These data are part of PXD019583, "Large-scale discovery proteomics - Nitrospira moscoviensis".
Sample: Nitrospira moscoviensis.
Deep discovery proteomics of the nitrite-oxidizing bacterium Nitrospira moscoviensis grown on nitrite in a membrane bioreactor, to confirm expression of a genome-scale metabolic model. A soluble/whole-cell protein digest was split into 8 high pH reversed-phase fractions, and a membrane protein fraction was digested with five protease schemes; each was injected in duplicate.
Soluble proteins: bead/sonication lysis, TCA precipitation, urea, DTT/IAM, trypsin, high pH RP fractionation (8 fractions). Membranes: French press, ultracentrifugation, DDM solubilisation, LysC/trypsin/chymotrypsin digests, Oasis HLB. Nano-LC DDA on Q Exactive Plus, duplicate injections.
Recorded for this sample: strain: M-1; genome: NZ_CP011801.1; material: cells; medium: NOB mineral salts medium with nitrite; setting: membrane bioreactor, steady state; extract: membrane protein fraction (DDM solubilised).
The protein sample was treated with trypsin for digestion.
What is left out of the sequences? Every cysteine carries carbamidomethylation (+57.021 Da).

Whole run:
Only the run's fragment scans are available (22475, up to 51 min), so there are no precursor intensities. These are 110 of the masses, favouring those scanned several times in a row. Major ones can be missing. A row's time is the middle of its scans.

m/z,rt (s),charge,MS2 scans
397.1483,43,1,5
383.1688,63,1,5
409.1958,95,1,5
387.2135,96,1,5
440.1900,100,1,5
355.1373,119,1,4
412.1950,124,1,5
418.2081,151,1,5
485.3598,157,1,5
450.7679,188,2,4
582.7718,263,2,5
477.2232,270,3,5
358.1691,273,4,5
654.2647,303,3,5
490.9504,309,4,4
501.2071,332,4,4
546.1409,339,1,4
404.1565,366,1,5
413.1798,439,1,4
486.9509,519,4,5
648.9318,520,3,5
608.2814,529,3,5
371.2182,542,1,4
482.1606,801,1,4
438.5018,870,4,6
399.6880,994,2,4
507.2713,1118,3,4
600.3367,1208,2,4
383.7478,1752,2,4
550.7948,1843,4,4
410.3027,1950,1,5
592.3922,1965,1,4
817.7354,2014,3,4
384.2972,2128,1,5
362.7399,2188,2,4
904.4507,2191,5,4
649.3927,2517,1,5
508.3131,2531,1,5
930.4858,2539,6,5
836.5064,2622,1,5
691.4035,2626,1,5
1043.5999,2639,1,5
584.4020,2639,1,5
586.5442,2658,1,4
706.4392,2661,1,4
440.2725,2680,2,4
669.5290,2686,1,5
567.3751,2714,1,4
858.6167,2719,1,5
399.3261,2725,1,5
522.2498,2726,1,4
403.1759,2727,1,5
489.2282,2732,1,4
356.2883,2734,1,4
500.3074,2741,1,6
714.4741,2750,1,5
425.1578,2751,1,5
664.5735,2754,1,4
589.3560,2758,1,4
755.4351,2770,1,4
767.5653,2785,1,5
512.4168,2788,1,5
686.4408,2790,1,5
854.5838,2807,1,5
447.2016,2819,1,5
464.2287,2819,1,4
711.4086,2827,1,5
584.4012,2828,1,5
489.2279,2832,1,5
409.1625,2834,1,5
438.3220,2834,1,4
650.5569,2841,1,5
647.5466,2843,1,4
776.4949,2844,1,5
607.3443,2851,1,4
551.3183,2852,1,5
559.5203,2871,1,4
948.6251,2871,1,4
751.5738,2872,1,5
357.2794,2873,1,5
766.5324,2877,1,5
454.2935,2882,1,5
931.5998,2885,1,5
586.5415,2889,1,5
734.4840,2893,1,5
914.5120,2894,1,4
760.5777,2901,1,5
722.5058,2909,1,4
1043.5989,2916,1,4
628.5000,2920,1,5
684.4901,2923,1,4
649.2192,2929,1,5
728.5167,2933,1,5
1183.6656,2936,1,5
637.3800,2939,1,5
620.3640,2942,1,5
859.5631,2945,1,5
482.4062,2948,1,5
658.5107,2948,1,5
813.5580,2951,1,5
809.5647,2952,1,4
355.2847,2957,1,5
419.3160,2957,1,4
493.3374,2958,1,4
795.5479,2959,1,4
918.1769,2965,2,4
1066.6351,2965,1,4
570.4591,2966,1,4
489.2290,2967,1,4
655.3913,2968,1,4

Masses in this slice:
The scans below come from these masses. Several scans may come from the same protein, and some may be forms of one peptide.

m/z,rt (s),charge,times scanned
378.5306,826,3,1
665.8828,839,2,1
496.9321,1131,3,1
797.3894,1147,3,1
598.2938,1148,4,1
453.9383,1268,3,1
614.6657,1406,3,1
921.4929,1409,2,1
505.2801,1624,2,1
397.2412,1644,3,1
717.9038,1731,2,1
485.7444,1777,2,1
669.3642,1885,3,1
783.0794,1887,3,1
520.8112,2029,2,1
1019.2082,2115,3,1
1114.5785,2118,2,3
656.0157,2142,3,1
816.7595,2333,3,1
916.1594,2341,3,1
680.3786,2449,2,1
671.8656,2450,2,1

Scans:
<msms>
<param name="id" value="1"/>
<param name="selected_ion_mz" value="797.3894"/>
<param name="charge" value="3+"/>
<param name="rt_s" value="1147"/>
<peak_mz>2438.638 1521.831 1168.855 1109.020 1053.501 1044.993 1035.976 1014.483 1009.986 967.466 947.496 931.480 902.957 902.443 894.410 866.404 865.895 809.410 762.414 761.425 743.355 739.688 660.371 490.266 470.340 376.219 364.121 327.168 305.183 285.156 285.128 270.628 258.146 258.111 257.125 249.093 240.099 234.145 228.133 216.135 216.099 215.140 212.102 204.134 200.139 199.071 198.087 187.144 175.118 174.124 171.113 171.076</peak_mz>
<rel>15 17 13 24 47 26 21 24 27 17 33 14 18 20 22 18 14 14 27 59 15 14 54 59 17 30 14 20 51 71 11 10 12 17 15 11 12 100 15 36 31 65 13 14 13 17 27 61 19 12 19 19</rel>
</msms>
Top candidate: GVQSSEGQHRETFWTGINAASK
Match probability: 99%
Alternatives: n/a
Assignments: {"171.113": "int. GI", "198.087": "int. QS-H2O", "200.139": "int. VQ-CO", "216.099": "int. QS", "216.135": "y2-H2O", "228.133": "int. VQ", "234.145": "y2", "257.125": "int. NAA", "285.156": "b3", "305.183": "y3", "376.219": "y4", "490.266": "y5", "660.371": "y7", "761.425": "y8", "809.410": "y14²⁺", "865.895": "b15²⁺", "866.404": "b15²⁺+i", "894.410": "b16²⁺", "947.496": "y9", "1009.986": "y18²⁺", "1044.993": "y19-NH3²⁺", "1053.501": "y19²⁺", "1109.020": "y20-NH3²⁺"}

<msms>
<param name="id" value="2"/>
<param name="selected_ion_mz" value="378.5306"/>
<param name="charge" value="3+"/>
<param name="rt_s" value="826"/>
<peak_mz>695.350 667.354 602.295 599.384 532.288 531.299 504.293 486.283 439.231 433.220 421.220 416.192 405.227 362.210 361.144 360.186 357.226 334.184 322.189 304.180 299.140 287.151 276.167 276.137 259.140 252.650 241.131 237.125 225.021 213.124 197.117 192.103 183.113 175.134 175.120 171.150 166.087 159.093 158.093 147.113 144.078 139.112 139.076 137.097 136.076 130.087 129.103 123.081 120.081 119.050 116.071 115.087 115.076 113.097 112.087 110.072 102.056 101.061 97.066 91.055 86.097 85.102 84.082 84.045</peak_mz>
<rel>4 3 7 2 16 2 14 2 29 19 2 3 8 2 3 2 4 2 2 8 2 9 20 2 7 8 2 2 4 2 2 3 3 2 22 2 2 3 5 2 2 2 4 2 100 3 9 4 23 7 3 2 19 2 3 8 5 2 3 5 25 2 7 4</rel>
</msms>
Top candidate: FREVYYTR
Match probability: 99%
Alternatives: n/a
Assignments: {"84.045": "Imm-E-H2O", "102.056": "Imm-E", "112.087": "Imm-R-NH3", "120.081": "Imm-F", "136.076": "Imm-Y", "144.078": "b2-NH3²⁺", "158.093": "y1-NH3", "175.120": "y1", "259.140": "y2-NH3", "276.167": "y2", "287.151": "b2-NH3", "304.180": "b2", "405.227": "a3", "416.192": "b3-NH3", "421.220": "y3-H2O", "433.220": "b3", "439.231": "y3", "504.293": "a4", "532.288": "b4", "602.295": "y4", "667.354": "a5", "695.350": "b5"}

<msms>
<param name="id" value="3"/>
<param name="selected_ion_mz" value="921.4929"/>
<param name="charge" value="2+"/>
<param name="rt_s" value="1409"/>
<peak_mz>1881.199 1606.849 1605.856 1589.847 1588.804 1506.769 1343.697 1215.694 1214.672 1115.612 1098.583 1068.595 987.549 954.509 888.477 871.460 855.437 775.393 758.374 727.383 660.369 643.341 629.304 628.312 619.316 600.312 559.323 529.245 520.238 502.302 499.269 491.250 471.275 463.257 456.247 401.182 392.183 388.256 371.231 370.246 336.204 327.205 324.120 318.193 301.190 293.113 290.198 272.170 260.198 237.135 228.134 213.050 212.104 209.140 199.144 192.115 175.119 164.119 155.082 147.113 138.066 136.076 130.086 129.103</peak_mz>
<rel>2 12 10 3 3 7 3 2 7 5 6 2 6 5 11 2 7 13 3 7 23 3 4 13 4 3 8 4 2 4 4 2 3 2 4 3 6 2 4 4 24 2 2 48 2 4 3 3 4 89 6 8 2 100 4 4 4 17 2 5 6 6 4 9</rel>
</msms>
Top candidate: HVVYEVQVLDTGNQLK
Match probability: 99%
Alternatives: n/a
Assignments: {"129.103": "y1-H2O", "130.086": "y1-NH3", "136.076": "Imm-Y", "147.113": "y1", "199.144": "int. VV", "209.140": "a2", "228.134": "int. VQ", "237.135": "b2", "260.198": "y2", "293.113": "int. YE", "318.193": "b3-H2O", "327.205": "int. VQV", "336.204": "b3", "370.246": "y3-H2O", "371.231": "y3-NH3", "388.256": "y3", "392.183": "int. VYE", "401.182": "int. TGNQ", "456.247": "int. EVQV", "471.275": "a4", "491.250": "int. VVYE", "499.269": "b4", "502.302": "y4", "520.238": "int. YEVQ", "559.323": "y5", "600.312": "a5", "628.312": "b5", "643.341": "y6-NH3", "660.369": "y6", "727.383": "b6", "758.374": "y7-NH3", "775.393": "y7", "855.437": "b7", "871.460": "y8-NH3", "888.477": "y8", "954.509": "b8", "987.549": "y9", "1098.583": "y10-NH3", "1115.612": "y10", "1214.672": "y11", "1343.697": "y12", "1506.769": "y13", "1588.804": "y14-NH3", "1605.856": "y14", "1606.849": "y14+i"}

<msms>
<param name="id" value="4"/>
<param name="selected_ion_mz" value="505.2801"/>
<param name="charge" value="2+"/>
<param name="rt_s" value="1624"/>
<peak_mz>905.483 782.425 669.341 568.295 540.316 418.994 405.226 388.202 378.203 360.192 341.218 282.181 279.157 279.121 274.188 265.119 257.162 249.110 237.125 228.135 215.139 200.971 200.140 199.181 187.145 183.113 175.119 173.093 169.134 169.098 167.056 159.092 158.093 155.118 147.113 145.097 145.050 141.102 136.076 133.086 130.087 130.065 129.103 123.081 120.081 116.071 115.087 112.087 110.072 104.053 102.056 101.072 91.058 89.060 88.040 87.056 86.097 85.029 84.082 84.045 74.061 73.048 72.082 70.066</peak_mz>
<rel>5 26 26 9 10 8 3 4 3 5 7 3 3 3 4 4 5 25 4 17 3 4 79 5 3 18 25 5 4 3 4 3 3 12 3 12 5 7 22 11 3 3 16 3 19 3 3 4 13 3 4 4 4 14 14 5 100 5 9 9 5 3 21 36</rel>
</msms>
Top candidate: NLLTYMVR
Match probability: 99%
Alternatives: n/a
Assignments: {"72.082": "Imm-V", "74.061": "Imm-T", "86.097": "Imm-L/I", "87.056": "a1", "104.053": "Imm-M", "112.087": "Imm-R-NH3", "136.076": "Imm-Y", "158.093": "y1-NH3", "175.119": "y1", "187.145": "int. LT-CO", "200.140": "a2", "215.139": "int. LT", "228.135": "b2", "237.125": "int. TY-CO", "257.162": "y2-NH3", "265.119": "int. TY", "274.188": "y2", "341.218": "b3", "360.192": "int. LTY-H2O", "378.203": "int. LTY", "388.202": "y3-NH3", "405.226": "y3", "568.295": "y4", "669.341": "y5", "782.425": "y6"}

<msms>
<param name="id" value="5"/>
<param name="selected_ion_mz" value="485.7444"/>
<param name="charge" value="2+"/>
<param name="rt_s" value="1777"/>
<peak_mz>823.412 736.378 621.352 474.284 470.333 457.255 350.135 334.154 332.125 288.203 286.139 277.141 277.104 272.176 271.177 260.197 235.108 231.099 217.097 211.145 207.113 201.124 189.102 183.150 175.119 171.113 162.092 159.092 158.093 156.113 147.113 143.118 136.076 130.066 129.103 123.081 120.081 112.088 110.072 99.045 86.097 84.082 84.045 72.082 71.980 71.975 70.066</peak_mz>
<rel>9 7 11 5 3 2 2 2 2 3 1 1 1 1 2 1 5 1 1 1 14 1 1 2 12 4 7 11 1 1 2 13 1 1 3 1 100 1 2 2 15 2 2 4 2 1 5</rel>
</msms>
Top candidate: FSDFWLR
Match probability: 99%
Alternatives: n/a
Assignments: {"86.097": "Imm-L/I", "112.088": "Imm-R-NH3", "120.081": "Imm-F", "158.093": "y1-NH3", "159.092": "Imm-W", "175.119": "y1", "207.113": "a2", "217.097": "b2-H2O", "235.108": "b2", "271.177": "y2-NH3", "288.203": "y2", "332.125": "b3-H2O", "334.154": "int. FW", "350.135": "b3", "457.255": "y3-NH3", "474.284": "y3", "621.352": "y4", "736.378": "y5", "823.412": "y6"}

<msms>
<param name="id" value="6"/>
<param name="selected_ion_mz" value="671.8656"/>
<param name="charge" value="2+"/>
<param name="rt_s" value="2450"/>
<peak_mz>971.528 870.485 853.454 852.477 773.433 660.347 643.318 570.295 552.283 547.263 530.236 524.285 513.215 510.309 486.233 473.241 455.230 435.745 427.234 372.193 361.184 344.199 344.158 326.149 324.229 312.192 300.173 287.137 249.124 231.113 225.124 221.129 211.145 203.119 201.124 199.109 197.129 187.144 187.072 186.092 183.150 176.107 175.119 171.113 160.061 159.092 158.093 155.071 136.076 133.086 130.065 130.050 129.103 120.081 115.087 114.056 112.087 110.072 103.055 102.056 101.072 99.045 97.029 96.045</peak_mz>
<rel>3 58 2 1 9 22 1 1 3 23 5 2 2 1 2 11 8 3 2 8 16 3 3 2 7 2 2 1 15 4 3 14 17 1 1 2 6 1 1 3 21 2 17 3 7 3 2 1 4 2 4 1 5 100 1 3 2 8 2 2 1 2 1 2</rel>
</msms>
Top candidate: [Gln->pyro-Glu]-QLFTPLLWGER
Match probability: 99%
Alternatives: n/a
Assignments: {"101.072": "Imm-Q", "102.056": "Imm-E", "112.087": "Imm-R-NH3", "120.081": "Imm-F", "158.093": "y1-NH3", "159.092": "Imm-W", "171.113": "int. TP-CO", "175.119": "y1", "183.150": "int. PL-CO", "187.072": "int. GE", "197.129": "a2", "199.109": "int. TP", "211.145": "int. PL", "221.129": "int. FT-CO", "225.124": "b2", "231.113": "int. FT-H2O", "249.124": "int. FT", "287.137": "y2-NH3", "300.173": "int. LW", "312.192": "int. TPL", "324.229": "int. PLL", "344.158": "y3-NH3", "344.199": "a3", "361.184": "y3", "372.193": "b3", "427.234": "y7-NH3²⁺", "435.745": "y7²⁺", "455.230": "b4-H2O", "473.241": "b4", "486.233": "int. LWGE", "510.309": "int. PLLW", "530.236": "y4-NH3", "547.263": "y4", "552.283": "b5-H2O", "570.295": "b5", "643.318": "y5-NH3", "660.347": "y5", "773.433": "y6", "852.477": "y7-H2O", "853.454": "y7-NH3", "870.485": "y7", "971.528": "y8"}

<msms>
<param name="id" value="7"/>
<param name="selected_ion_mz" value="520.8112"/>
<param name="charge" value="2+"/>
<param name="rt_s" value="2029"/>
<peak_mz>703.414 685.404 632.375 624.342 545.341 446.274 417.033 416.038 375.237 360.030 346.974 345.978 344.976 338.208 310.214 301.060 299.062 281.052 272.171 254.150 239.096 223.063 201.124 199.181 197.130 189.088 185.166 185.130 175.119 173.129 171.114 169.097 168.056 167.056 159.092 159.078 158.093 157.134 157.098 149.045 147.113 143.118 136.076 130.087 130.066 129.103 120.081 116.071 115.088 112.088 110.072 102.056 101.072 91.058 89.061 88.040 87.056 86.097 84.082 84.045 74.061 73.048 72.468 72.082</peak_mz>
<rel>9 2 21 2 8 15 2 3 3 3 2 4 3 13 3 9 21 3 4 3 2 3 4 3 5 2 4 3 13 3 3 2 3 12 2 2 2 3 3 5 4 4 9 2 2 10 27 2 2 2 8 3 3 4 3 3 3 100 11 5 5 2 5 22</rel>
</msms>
Top candidate: [Gln->pyro-Glu]-QILASVASLR
Match probability: 99%
Alternatives: n/a
Assignments: {"72.082": "Imm-V", "84.045": "a1", "86.097": "Imm-L/I", "101.072": "Imm-Q", "112.088": "Imm-R-NH3", "143.118": "int. VA-CO", "157.134": "int. LA-CO", "158.093": "y1-NH3", "159.078": "int. AS", "171.114": "int. VA", "173.129": "int. SL-CO", "175.119": "y1", "185.130": "int. LA", "197.130": "a2", "201.124": "int. SL", "310.214": "a3", "338.208": "b3", "375.237": "y3", "446.274": "y4", "545.341": "y5", "632.375": "y6", "685.404": "y7-H2O", "703.414": "y7"}

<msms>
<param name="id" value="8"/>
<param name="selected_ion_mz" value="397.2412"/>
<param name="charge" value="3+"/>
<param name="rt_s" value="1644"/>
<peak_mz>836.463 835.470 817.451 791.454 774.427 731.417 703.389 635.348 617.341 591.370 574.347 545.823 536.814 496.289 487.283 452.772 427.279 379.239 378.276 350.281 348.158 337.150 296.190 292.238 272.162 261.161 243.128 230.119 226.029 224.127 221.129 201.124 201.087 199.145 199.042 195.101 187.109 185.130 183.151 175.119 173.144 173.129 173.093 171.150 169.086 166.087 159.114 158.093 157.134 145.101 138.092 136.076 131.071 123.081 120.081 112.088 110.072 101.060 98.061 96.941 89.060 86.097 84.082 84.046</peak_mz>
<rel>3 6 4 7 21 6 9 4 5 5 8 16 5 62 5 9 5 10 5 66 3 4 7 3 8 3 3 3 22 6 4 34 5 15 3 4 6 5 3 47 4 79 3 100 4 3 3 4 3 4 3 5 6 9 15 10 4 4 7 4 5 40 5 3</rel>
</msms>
Top candidate: VVSLAEFLRR
Match probability: 99%
Alternatives: n/a
Assignments: {"84.046": "Imm-E-H2O", "86.097": "Imm-L/I", "112.088": "Imm-R-NH3", "120.081": "Imm-F", "157.134": "int. LA-CO", "158.093": "y1-NH3", "159.114": "int. VS-CO", "171.150": "a2", "173.093": "int. AE-CO", "173.129": "int. SL-CO", "175.119": "y1", "185.130": "int. LA", "187.109": "int. VS", "199.145": "b2", "201.087": "int. AE", "201.124": "int. SL", "261.161": "int. FL", "272.162": "int. SLA", "296.190": "y4²⁺", "348.158": "int. AEF", "427.279": "y3-NH3", "452.772": "y7²⁺", "487.283": "y8-H2O²⁺", "496.289": "y8²⁺", "536.814": "y9-H2O²⁺", "545.823": "y9²⁺", "574.347": "y4-NH3", "591.370": "y4", "703.389": "y5-NH3", "774.427": "y6-NH3", "791.454": "y6"}

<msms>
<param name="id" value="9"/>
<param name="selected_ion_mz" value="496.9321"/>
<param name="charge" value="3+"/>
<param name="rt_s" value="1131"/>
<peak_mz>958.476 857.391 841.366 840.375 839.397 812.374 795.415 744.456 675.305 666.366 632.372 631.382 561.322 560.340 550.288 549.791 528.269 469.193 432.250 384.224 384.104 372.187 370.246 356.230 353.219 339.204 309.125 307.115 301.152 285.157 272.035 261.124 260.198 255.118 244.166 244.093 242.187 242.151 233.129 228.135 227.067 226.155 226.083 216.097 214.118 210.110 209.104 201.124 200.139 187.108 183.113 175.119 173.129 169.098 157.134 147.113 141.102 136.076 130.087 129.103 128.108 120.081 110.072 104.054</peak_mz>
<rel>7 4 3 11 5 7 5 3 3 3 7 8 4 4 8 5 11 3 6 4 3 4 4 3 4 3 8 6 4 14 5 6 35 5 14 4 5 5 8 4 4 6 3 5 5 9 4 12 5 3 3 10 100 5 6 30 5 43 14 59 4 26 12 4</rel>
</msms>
Top candidate: none found

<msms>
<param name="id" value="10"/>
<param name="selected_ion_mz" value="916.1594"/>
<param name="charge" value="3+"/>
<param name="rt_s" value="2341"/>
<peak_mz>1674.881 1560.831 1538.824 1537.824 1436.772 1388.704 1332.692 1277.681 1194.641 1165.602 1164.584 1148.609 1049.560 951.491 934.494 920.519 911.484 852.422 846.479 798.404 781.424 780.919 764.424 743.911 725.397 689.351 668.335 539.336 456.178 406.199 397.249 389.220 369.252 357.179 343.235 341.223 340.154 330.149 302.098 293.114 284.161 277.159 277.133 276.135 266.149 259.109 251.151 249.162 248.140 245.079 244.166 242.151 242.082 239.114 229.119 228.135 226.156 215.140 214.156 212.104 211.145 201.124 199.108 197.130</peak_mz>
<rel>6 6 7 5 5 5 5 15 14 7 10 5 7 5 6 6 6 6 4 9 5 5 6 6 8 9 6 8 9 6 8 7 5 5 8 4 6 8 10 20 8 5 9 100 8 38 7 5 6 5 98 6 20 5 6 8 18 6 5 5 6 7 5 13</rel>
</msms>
Top candidate: FQLDEGVGLLHTLEPSVIYEYVPK
Match probability: 90%
Alternatives: n/a
Assignments: {"197.130": "int. VP", "201.124": "int. LD-CO", "214.156": "int. QL-CO", "215.140": "int. TL", "226.156": "y2-H2O", "229.119": "int. LD", "239.114": "int. HT", "242.151": "int. QL", "244.166": "y2", "245.079": "int. DE", "248.140": "a2", "251.151": "int. LH", "259.109": "b2-NH3", "266.149": "int. PSV-H2O", "276.135": "b2", "284.161": "int. PSV", "293.114": "int. YE", "302.098": "int. DEG", "343.235": "y3", "357.179": "int. QLD", "389.220": "b3", "397.249": "int. PSVI", "406.199": "int. IYE", "456.178": "int. YEY", "689.351": "int. PSVIYE", "798.404": "y6", "911.484": "y7", "1194.641": "y10", "1436.772": "y12", "1537.824": "y13", "1538.824": "y13+i", "1674.881": "y14"}

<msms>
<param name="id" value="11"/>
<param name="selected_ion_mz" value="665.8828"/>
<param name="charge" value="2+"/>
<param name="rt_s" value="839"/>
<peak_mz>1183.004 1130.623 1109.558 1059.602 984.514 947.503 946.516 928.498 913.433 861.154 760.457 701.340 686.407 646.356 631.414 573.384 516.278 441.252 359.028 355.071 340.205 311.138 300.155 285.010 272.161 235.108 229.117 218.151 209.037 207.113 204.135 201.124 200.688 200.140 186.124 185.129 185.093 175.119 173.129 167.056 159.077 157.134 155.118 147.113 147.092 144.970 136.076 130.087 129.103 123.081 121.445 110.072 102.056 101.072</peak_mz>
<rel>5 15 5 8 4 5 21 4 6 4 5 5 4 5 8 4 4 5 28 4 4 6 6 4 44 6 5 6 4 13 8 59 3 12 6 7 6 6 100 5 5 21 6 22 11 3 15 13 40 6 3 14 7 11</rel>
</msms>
Top candidate: TVAIDAETGKVVK
Match probability: 99%
Alternatives: n/a
Assignments: {"102.056": "Imm-E", "129.103": "y1-H2O", "130.087": "y1-NH3", "147.113": "y1", "157.134": "int. AI-CO", "159.077": "int. TG", "173.129": "a2", "185.129": "int. AI", "186.124": "int. GK", "201.124": "b2", "229.117": "int. ID", "272.161": "b3", "300.155": "int. AID", "631.414": "y6", "760.457": "y7", "946.516": "y9", "1059.602": "y10"}

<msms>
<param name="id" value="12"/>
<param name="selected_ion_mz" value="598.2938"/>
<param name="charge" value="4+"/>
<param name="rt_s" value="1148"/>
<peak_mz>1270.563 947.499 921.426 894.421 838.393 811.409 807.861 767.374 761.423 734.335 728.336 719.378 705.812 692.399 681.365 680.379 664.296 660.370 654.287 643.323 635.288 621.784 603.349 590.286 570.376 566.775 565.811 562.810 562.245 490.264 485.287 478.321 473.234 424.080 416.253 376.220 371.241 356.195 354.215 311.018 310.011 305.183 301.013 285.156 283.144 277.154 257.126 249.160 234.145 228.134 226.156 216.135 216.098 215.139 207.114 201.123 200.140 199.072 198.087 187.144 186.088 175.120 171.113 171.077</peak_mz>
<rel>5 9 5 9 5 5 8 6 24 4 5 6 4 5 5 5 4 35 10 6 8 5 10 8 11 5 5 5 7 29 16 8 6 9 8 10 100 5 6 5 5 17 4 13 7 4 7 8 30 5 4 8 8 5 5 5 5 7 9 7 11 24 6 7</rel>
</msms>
Same neutral mass as scan 1, at another charge and at about the same time. Shared peaks include that scan's b3, y2, y3, y4, y5, y7, y8 and y9.
Top candidate: GVQSSEGQHRETFWTGINAASK
Match probability: 90%
Alternatives: n/a
Assignments: {"216.135": "y2-H2O", "234.145": "y2", "257.126": "int. NAA", "285.156": "b3", "305.183": "y3", "356.195": "int. GINA", "376.220": "y4", "473.234": "y5-NH3", "490.264": "y5", "603.349": "y6", "660.370": "y7", "761.423": "y8", "947.499": "y9"}

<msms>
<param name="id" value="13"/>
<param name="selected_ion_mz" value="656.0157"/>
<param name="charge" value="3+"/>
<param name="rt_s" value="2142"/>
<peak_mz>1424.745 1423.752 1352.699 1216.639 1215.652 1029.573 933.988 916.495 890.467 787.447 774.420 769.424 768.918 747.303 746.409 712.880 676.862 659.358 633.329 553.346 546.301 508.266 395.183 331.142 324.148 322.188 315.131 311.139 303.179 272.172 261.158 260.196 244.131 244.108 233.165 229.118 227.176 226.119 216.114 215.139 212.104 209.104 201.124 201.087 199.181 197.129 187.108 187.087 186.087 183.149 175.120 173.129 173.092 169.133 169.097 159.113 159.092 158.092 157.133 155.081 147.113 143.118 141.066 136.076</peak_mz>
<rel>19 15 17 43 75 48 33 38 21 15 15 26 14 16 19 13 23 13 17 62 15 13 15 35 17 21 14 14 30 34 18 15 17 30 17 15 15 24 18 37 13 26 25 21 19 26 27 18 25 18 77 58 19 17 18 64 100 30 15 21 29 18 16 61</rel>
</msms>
Top candidate: VSGWLAHWLEQLRENK
Match probability: 99%
Alternatives: n/a
Assignments: {"147.113": "y1", "159.092": "Imm-W", "159.113": "a2", "169.097": "b2-H2O", "187.087": "y3-NH3²⁺", "187.108": "b2", "226.119": "b3-H2O", "244.131": "b3", "261.158": "y2", "322.188": "int. LAH", "331.142": "int. SGW", "395.183": "int. AHW", "508.266": "int. WLAH", "546.301": "y4", "676.862": "y10²⁺", "768.918": "y12²⁺", "769.424": "y6-H2O", "787.447": "y6", "890.467": "y14²⁺", "916.495": "y7", "933.988": "y15²⁺", "1029.573": "y8", "1215.652": "y9", "1352.699": "y10", "1423.752": "y11", "1424.745": "y11+i"}

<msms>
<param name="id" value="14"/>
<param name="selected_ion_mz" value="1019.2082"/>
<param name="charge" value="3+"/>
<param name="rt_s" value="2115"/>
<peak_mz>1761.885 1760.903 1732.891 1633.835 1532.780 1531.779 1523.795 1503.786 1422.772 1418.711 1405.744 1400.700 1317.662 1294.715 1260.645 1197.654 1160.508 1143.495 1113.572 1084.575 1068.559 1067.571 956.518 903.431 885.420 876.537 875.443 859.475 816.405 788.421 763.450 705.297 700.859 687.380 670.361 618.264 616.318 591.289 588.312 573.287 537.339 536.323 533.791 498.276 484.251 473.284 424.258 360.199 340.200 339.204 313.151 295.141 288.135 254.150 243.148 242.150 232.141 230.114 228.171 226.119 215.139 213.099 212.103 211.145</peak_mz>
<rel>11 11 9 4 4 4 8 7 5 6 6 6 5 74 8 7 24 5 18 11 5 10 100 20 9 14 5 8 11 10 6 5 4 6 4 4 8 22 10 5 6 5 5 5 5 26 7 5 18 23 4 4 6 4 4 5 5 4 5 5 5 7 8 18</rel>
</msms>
Top candidate: ARDFTPGASPLFGTLTQPLQPATVDIQGR selected as M+1
Match probability: 99%
Alternatives: n/a
Assignments: {"211.145": "int. PL", "212.103": "int. TQ-H2O", "215.139": "int. TL", "226.119": "int. QP", "230.114": "int. TQ", "232.141": "y2", "242.150": "int. LQ", "313.151": "int. PGAS", "339.204": "int. QPL", "360.199": "y3", "473.284": "y4", "533.791": "y10-H2O²⁺", "588.312": "y5", "591.289": "b5", "687.380": "y6", "700.859": "b14-H2O²⁺", "788.421": "y7", "816.405": "b8", "875.443": "a9", "885.420": "b9-H2O", "903.431": "b9", "956.518": "y9", "1084.575": "y10", "1113.572": "b11", "1197.654": "y11", "1260.645": "b12", "1294.715": "y12", "1317.662": "b13", "1400.700": "b14-H2O", "1405.744": "y13-NH3", "1418.711": "b14", "1422.772": "y13", "1760.903": "b17"}

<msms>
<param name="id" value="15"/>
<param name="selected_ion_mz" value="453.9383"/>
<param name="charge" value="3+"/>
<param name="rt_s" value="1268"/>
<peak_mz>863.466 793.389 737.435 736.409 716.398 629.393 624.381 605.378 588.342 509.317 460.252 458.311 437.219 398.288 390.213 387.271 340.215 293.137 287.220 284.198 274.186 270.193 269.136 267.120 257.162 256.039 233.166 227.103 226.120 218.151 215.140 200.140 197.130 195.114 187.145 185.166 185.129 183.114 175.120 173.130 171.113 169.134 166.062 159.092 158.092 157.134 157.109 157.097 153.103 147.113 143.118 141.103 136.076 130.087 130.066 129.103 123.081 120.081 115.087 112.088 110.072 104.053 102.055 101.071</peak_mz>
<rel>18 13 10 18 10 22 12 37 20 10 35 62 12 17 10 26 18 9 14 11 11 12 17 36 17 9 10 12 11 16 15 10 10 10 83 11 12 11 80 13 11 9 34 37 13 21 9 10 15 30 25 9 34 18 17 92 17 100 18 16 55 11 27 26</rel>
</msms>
Top candidate: RLKPEMFALVR
Match probability: 99%
Alternatives: n/a
Assignments: {"102.055": "Imm-E", "104.053": "Imm-M", "112.088": "Imm-R-NH3", "120.081": "Imm-F", "157.109": "y1-H2O", "158.092": "y1-NH3", "175.120": "y1", "257.162": "y2-NH3", "270.193": "b2", "274.186": "y2", "284.198": "int. ALV", "387.271": "y3", "398.288": "b3", "458.311": "y4", "588.342": "y5-NH3", "605.378": "y5", "624.381": "b5", "736.409": "y6"}

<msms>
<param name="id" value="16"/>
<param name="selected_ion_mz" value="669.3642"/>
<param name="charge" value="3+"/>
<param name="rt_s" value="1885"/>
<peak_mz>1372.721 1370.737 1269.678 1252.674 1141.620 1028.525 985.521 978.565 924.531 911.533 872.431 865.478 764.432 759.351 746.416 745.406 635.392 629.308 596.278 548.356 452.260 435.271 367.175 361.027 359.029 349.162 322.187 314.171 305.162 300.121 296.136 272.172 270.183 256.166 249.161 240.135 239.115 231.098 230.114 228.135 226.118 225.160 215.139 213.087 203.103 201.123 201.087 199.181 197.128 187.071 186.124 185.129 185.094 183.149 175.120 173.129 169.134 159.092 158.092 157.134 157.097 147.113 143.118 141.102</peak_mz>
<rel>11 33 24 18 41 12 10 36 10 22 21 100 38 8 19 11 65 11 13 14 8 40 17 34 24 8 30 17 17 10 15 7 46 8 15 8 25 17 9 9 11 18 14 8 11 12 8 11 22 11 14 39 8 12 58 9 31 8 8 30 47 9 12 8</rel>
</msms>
Top candidate: GVLAGTHTQYLTESLLFR
Match probability: 99%
Alternatives: n/a
Assignments: {"157.097": "b2", "157.134": "int. LA-CO", "158.092": "y1-NH3", "173.129": "int. SL-CO", "175.120": "y1", "185.129": "int. LA", "197.128": "int. LT-H2O", "201.123": "int. SL", "203.103": "int. TE-CO", "213.087": "int. TE-H2O", "215.139": "int. LT", "230.114": "int. TQ", "231.098": "int. TE", "239.115": "int. TH", "270.183": "b3", "296.136": "int. GTH", "305.162": "y2-NH3", "322.187": "y2", "349.162": "int. HTQ-H2O", "367.175": "int. HTQ", "435.271": "y3", "548.356": "y4", "635.392": "y5", "745.406": "y12-H2O²⁺", "746.416": "y6-H2O", "764.432": "y6", "865.478": "y7", "978.565": "y8", "1028.525": "b10", "1141.620": "b11", "1252.674": "y10-NH3", "1269.678": "y10", "1370.737": "y11"}

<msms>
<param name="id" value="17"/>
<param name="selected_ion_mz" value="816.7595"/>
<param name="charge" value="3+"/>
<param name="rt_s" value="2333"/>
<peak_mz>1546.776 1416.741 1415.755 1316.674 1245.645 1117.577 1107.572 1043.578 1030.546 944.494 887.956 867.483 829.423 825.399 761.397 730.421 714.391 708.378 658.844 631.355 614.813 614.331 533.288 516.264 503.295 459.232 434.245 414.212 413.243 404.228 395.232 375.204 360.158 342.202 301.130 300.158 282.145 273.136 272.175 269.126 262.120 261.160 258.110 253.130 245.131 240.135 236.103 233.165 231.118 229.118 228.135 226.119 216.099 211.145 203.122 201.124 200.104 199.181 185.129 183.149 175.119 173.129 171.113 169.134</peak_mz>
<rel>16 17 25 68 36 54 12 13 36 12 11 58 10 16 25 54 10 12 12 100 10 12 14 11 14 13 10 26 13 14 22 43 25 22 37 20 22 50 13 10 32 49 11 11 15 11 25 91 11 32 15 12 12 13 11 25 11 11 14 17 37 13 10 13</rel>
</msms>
Top candidate: LFNWLDLMVAQSYHVGAVQTR
Match probability: 99%
Alternatives: n/a
Assignments: {"171.113": "int. VA", "175.119": "y1", "200.104": "int. AQ", "201.124": "int. LD-CO", "203.122": "int. MV-CO", "216.099": "int. QS", "228.135": "int. VQ", "229.118": "int. LD", "231.118": "int. MV", "233.165": "a2", "245.131": "int. LM", "261.160": "b2", "262.120": "int. FN", "273.136": "int. NW-CO", "301.130": "int. NW", "342.202": "int. LDL", "360.158": "int. DLM", "375.204": "b3", "404.228": "y3", "414.212": "int. NWL", "434.245": "y8²⁺", "459.232": "int. DLMV", "503.295": "y4", "614.331": "y6-NH3", "614.813": "y11-NH3²⁺", "631.355": "y6", "658.844": "y12²⁺", "708.378": "y13²⁺", "730.421": "y7", "867.483": "y8", "887.956": "y16²⁺", "944.494": "y17²⁺", "1030.546": "y9", "1117.577": "y10", "1245.645": "y11", "1316.674": "y12", "1415.755": "y13", "1546.776": "y14"}

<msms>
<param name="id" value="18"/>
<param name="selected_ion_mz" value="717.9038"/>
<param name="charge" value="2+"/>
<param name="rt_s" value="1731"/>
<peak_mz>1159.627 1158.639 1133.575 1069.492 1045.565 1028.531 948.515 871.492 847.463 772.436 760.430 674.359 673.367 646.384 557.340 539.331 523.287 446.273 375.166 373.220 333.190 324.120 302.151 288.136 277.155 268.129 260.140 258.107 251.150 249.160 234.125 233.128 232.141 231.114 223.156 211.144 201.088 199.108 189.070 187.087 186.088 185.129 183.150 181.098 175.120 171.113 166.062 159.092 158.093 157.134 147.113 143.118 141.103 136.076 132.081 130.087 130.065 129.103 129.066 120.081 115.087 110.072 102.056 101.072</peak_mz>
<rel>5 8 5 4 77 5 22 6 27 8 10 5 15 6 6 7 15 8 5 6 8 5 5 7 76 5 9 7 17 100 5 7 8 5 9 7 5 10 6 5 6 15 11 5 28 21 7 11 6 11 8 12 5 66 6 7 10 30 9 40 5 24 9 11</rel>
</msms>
Top candidate: LYLPTSNSLLTGR
Match probability: 99%
Alternatives: n/a
Assignments: {"136.076": "Imm-Y", "158.093": "y1-NH3", "171.113": "int. PT-CO", "175.120": "y1", "181.098": "int. PT-H2O", "183.150": "int. LP-CO", "199.108": "int. PT", "211.144": "int. LP", "232.141": "y2", "249.160": "a2", "277.155": "b2", "333.190": "y3", "446.273": "y4", "523.287": "y10²⁺", "646.384": "y6", "760.430": "y7", "847.463": "y8", "948.515": "y9", "1028.531": "y10-NH3", "1045.565": "y10", "1158.639": "y11"}

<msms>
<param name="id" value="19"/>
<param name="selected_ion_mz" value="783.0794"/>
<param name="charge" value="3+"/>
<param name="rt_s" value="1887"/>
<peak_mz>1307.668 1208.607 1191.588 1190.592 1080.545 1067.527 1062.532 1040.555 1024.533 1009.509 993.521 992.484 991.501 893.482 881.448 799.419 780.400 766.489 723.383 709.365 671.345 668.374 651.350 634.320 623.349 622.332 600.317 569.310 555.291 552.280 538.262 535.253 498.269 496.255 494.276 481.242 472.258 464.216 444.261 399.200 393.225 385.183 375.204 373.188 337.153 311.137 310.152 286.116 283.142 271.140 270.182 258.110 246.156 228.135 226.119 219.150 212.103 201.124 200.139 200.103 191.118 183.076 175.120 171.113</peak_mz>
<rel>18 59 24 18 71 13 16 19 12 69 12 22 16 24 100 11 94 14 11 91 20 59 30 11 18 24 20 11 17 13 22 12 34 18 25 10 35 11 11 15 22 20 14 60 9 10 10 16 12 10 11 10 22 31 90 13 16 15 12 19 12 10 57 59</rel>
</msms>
Top candidate: AVVGNNLPQFVQAQTASQTFAR
Match probability: 99%
Alternatives: n/a
Assignments: {"171.113": "b2", "175.120": "y1", "200.103": "int. QA", "200.139": "int. NL-CO", "226.119": "int. PQ", "228.135": "int. NL", "246.156": "y2", "270.182": "b3", "271.140": "int. VGN", "286.116": "int. GNN", "373.188": "int. PQF", "375.204": "int. QFV", "385.183": "int. VGNN", "393.225": "y3", "399.200": "int. GNNL", "464.216": "int. SQTF", "472.258": "int. PQFV", "494.276": "y4", "496.255": "y9-H2O²⁺", "538.262": "b6-NH3", "555.291": "b6", "600.317": "int. PQFVQ", "622.332": "y5", "651.350": "b7-NH3", "668.374": "b7", "709.365": "y6", "780.400": "y7", "881.448": "y8", "893.482": "b9", "991.501": "y9-H2O", "992.484": "y9-NH3", "1009.509": "y9", "1040.555": "b10", "1062.532": "y10-H2O", "1080.545": "y10", "1190.592": "y11-H2O", "1191.588": "y11-NH3", "1208.607": "y11", "1307.668": "y12"}

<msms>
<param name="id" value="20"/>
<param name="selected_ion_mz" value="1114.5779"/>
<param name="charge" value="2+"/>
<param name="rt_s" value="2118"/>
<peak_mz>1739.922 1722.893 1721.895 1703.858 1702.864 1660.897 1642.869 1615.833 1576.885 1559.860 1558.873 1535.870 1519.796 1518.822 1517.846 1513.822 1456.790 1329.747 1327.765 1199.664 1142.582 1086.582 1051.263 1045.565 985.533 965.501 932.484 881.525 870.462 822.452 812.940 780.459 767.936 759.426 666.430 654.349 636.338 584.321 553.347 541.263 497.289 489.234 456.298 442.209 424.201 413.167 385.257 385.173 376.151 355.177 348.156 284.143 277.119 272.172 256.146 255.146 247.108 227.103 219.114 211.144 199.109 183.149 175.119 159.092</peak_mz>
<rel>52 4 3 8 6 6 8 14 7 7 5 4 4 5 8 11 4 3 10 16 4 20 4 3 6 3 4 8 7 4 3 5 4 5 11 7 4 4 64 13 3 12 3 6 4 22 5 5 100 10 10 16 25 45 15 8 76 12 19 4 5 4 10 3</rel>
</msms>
Top candidate: GLPWASPGGPYGRPQIGTFTAP selected as M+1
Match probability: 60%
Alternatives: n/a
Assignments: {"159.092": "Imm-W", "654.349": "y12²⁺", "1615.833": "y16", "1702.864": "y17", "1703.858": "y17+i"}

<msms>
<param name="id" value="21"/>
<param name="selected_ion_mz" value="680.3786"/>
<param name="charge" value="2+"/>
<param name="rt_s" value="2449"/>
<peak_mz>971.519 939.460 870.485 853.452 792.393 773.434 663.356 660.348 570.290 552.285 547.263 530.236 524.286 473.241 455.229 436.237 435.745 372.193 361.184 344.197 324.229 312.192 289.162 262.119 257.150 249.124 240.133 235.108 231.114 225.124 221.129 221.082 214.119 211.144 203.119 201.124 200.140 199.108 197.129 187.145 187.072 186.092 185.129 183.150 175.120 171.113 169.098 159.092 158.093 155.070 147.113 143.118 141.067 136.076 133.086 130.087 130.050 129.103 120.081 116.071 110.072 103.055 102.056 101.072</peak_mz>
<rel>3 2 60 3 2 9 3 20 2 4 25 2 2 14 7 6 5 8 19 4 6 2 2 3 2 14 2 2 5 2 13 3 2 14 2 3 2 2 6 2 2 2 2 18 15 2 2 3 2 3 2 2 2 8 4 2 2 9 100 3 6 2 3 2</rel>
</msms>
Relative to scan 6, this peptide measures about 17.03 Da heavier. Shared peaks include that scan's y1, y3, y4, y5, y6, y7 and y7²⁺.
Top candidate: QLFTPLLWGER
Match probability: 99%
Alternatives: n/a
Assignments: {"101.072": "a1", "102.056": "Imm-E", "120.081": "Imm-F", "158.093": "y1-NH3", "159.092": "Imm-W", "171.113": "int. TP-CO", "175.120": "y1", "183.150": "int. PL-CO", "187.072": "int. GE", "199.108": "int. TP", "211.144": "int. PL", "221.129": "int. FT-CO", "225.124": "b2-NH3", "231.114": "int. FT-H2O", "249.124": "int. FT", "312.192": "int. TPL", "324.229": "int. PLL", "361.184": "y3", "372.193": "b3-NH3", "435.745": "y7²⁺", "473.241": "b4-NH3", "530.236": "y4-NH3", "547.263": "y4", "570.290": "b5-NH3", "660.348": "y5", "773.434": "y6", "853.452": "y7-NH3", "870.485": "y7"}

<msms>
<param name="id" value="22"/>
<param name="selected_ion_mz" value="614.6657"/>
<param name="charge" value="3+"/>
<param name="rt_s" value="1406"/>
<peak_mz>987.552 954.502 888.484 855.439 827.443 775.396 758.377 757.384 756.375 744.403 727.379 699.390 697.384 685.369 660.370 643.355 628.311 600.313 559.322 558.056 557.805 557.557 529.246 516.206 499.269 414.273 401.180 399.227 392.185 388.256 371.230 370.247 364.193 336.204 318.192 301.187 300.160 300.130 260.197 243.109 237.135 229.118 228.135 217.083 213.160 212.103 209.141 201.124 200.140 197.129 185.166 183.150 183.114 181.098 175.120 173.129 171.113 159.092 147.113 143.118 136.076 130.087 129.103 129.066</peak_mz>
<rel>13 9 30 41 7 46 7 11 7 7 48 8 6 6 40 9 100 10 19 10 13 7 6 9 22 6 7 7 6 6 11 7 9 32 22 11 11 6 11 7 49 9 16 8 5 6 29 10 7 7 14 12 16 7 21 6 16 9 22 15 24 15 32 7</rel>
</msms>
The same neutral mass as scan 3, at another charge and at about the same time. Shared peaks include scan 3's y1, y2, y3, y5, y6, y7, y8 and y9.
Top candidate: HVVYEVQVLDTGNQLK
Match probability: 99%
Alternatives: n/a
Assignments: {"129.103": "y1-H2O", "130.087": "y1-NH3", "136.076": "Imm-Y", "147.113": "y1", "185.166": "int. VL-CO", "200.140": "int. VQ-CO", "201.124": "int. EV-CO", "209.141": "a2", "213.160": "int. VL", "217.083": "int. DT", "228.135": "int. VQ", "229.118": "int. EV", "237.135": "b2", "243.109": "int. NQ", "260.197": "y2", "300.130": "int. GNQ", "318.192": "b3-H2O", "336.204": "b3", "364.193": "b6²⁺", "370.247": "y3-H2O", "371.230": "y3-NH3", "388.256": "y3", "392.185": "int. VYE", "401.180": "int. TGNQ", "499.269": "b4", "559.322": "y5", "600.313": "a5", "628.311": "b5", "660.370": "y6", "727.379": "b6", "757.384": "y7-H2O", "758.377": "y7-NH3", "775.396": "y7", "827.443": "a7", "855.439": "b7", "888.484": "y8", "954.502": "b8", "987.552": "y9"}

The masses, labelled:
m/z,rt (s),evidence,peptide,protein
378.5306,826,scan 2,FREVYYTR,LPS-assembly protein LptD (A0A0K2GA99)
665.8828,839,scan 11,TVAIDAETGKVVK,PepSY domain-containing protein (A0A0K2GDF8)
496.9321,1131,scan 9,no label,-
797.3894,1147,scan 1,GVQSSEGQHRETFWTGINAASK,LPS-assembly protein LptD (A0A0K2GA99)
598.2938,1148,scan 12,GVQSSEGQHRETFWTGINAASK,LPS-assembly protein LptD (A0A0K2GA99)
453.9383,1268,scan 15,RLKPEMFALVR,Putative Cation efflux system protein CzcB (A0A0K2GH59)
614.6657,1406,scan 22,HVVYEVQVLDTGNQLK,PepSY domain-containing protein (A0A0K2GDF8)
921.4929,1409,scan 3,HVVYEVQVLDTGNQLK,PepSY domain-containing protein (A0A0K2GDF8)
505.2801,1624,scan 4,NLLTYMVR,LPS-assembly protein LptD (A0A0K2GA99)
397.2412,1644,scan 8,VVSLAEFLRR,Putative Cation efflux system protein CzcB (A0A0K2GH59)
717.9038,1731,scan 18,LYLPTSNSLLTGR,LPS-assembly protein LptD (A0A0K2GA99)
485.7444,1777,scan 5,FSDFWLR,LPS-assembly protein LptD (A0A0K2GA99)
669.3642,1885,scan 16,GVLAGTHTQYLTESLLFR,LPS-assembly protein LptD (A0A0K2GA99)
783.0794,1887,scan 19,AVVGNNLPQFVQAQTASQTFAR,LPS-assembly protein LptD (A0A0K2GA99)
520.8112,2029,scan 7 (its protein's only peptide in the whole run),[Gln->pyro-Glu]-QILASVASLR,trpA (rests on one peptide)
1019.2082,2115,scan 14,ARDFTPGASPLFGTLTQPLQPATVDIQGR selected as M+1,LPS-assembly protein LptD (A0A0K2GA99)
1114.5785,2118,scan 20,GLPWASPGGPYGRPQIGTFTAP selected as M+1 (uncertain),"LPS-assembly protein LptD (A0A0K2GA99), if the peptide is right"
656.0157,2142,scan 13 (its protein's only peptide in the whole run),VSGWLAHWLEQLRENK,gltA (rests on one peptide)
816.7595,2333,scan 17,LFNWLDLMVAQSYHVGAVQTR,LPS-assembly protein LptD (A0A0K2GA99)
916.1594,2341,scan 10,FQLDEGVGLLHTLEPSVIYEYVPK,LPS-assembly protein LptD (A0A0K2GA99)
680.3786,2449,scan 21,QLFTPLLWGER,LPS-assembly protein LptD (A0A0K2GA99)
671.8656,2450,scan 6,[Gln->pyro-Glu]-QLFTPLLWGER,LPS-assembly protein LptD (A0A0K2GA99)

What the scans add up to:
- Scans 1, 2, 4, 5, 6, 10, 12, 14, 16, 17, 18, 19 and 21: 11 peptides of LPS-assembly protein LptD (NITMOv2_1443, A0A0K2GA99). These scans cover residues 125-137, 300-317, 444-473, 478-501, 520-527, 538-587, 589-617 and 781-791 of its 813 residues. Scan 20 may belong here too.
- Scans 3, 11 and 22: 2 peptides of PepSY domain-containing protein (NITMOv2_2572, A0A0K2GDF8). These scans cover residues 64-92 of its 92 residues.
- Scans 8 and 15: 2 peptides of Putative Cation efflux system protein CzcB (NITMOv2_3909, A0A0K2GH59). These scans cover residues 159-168 and 307-317 of its 400 residues.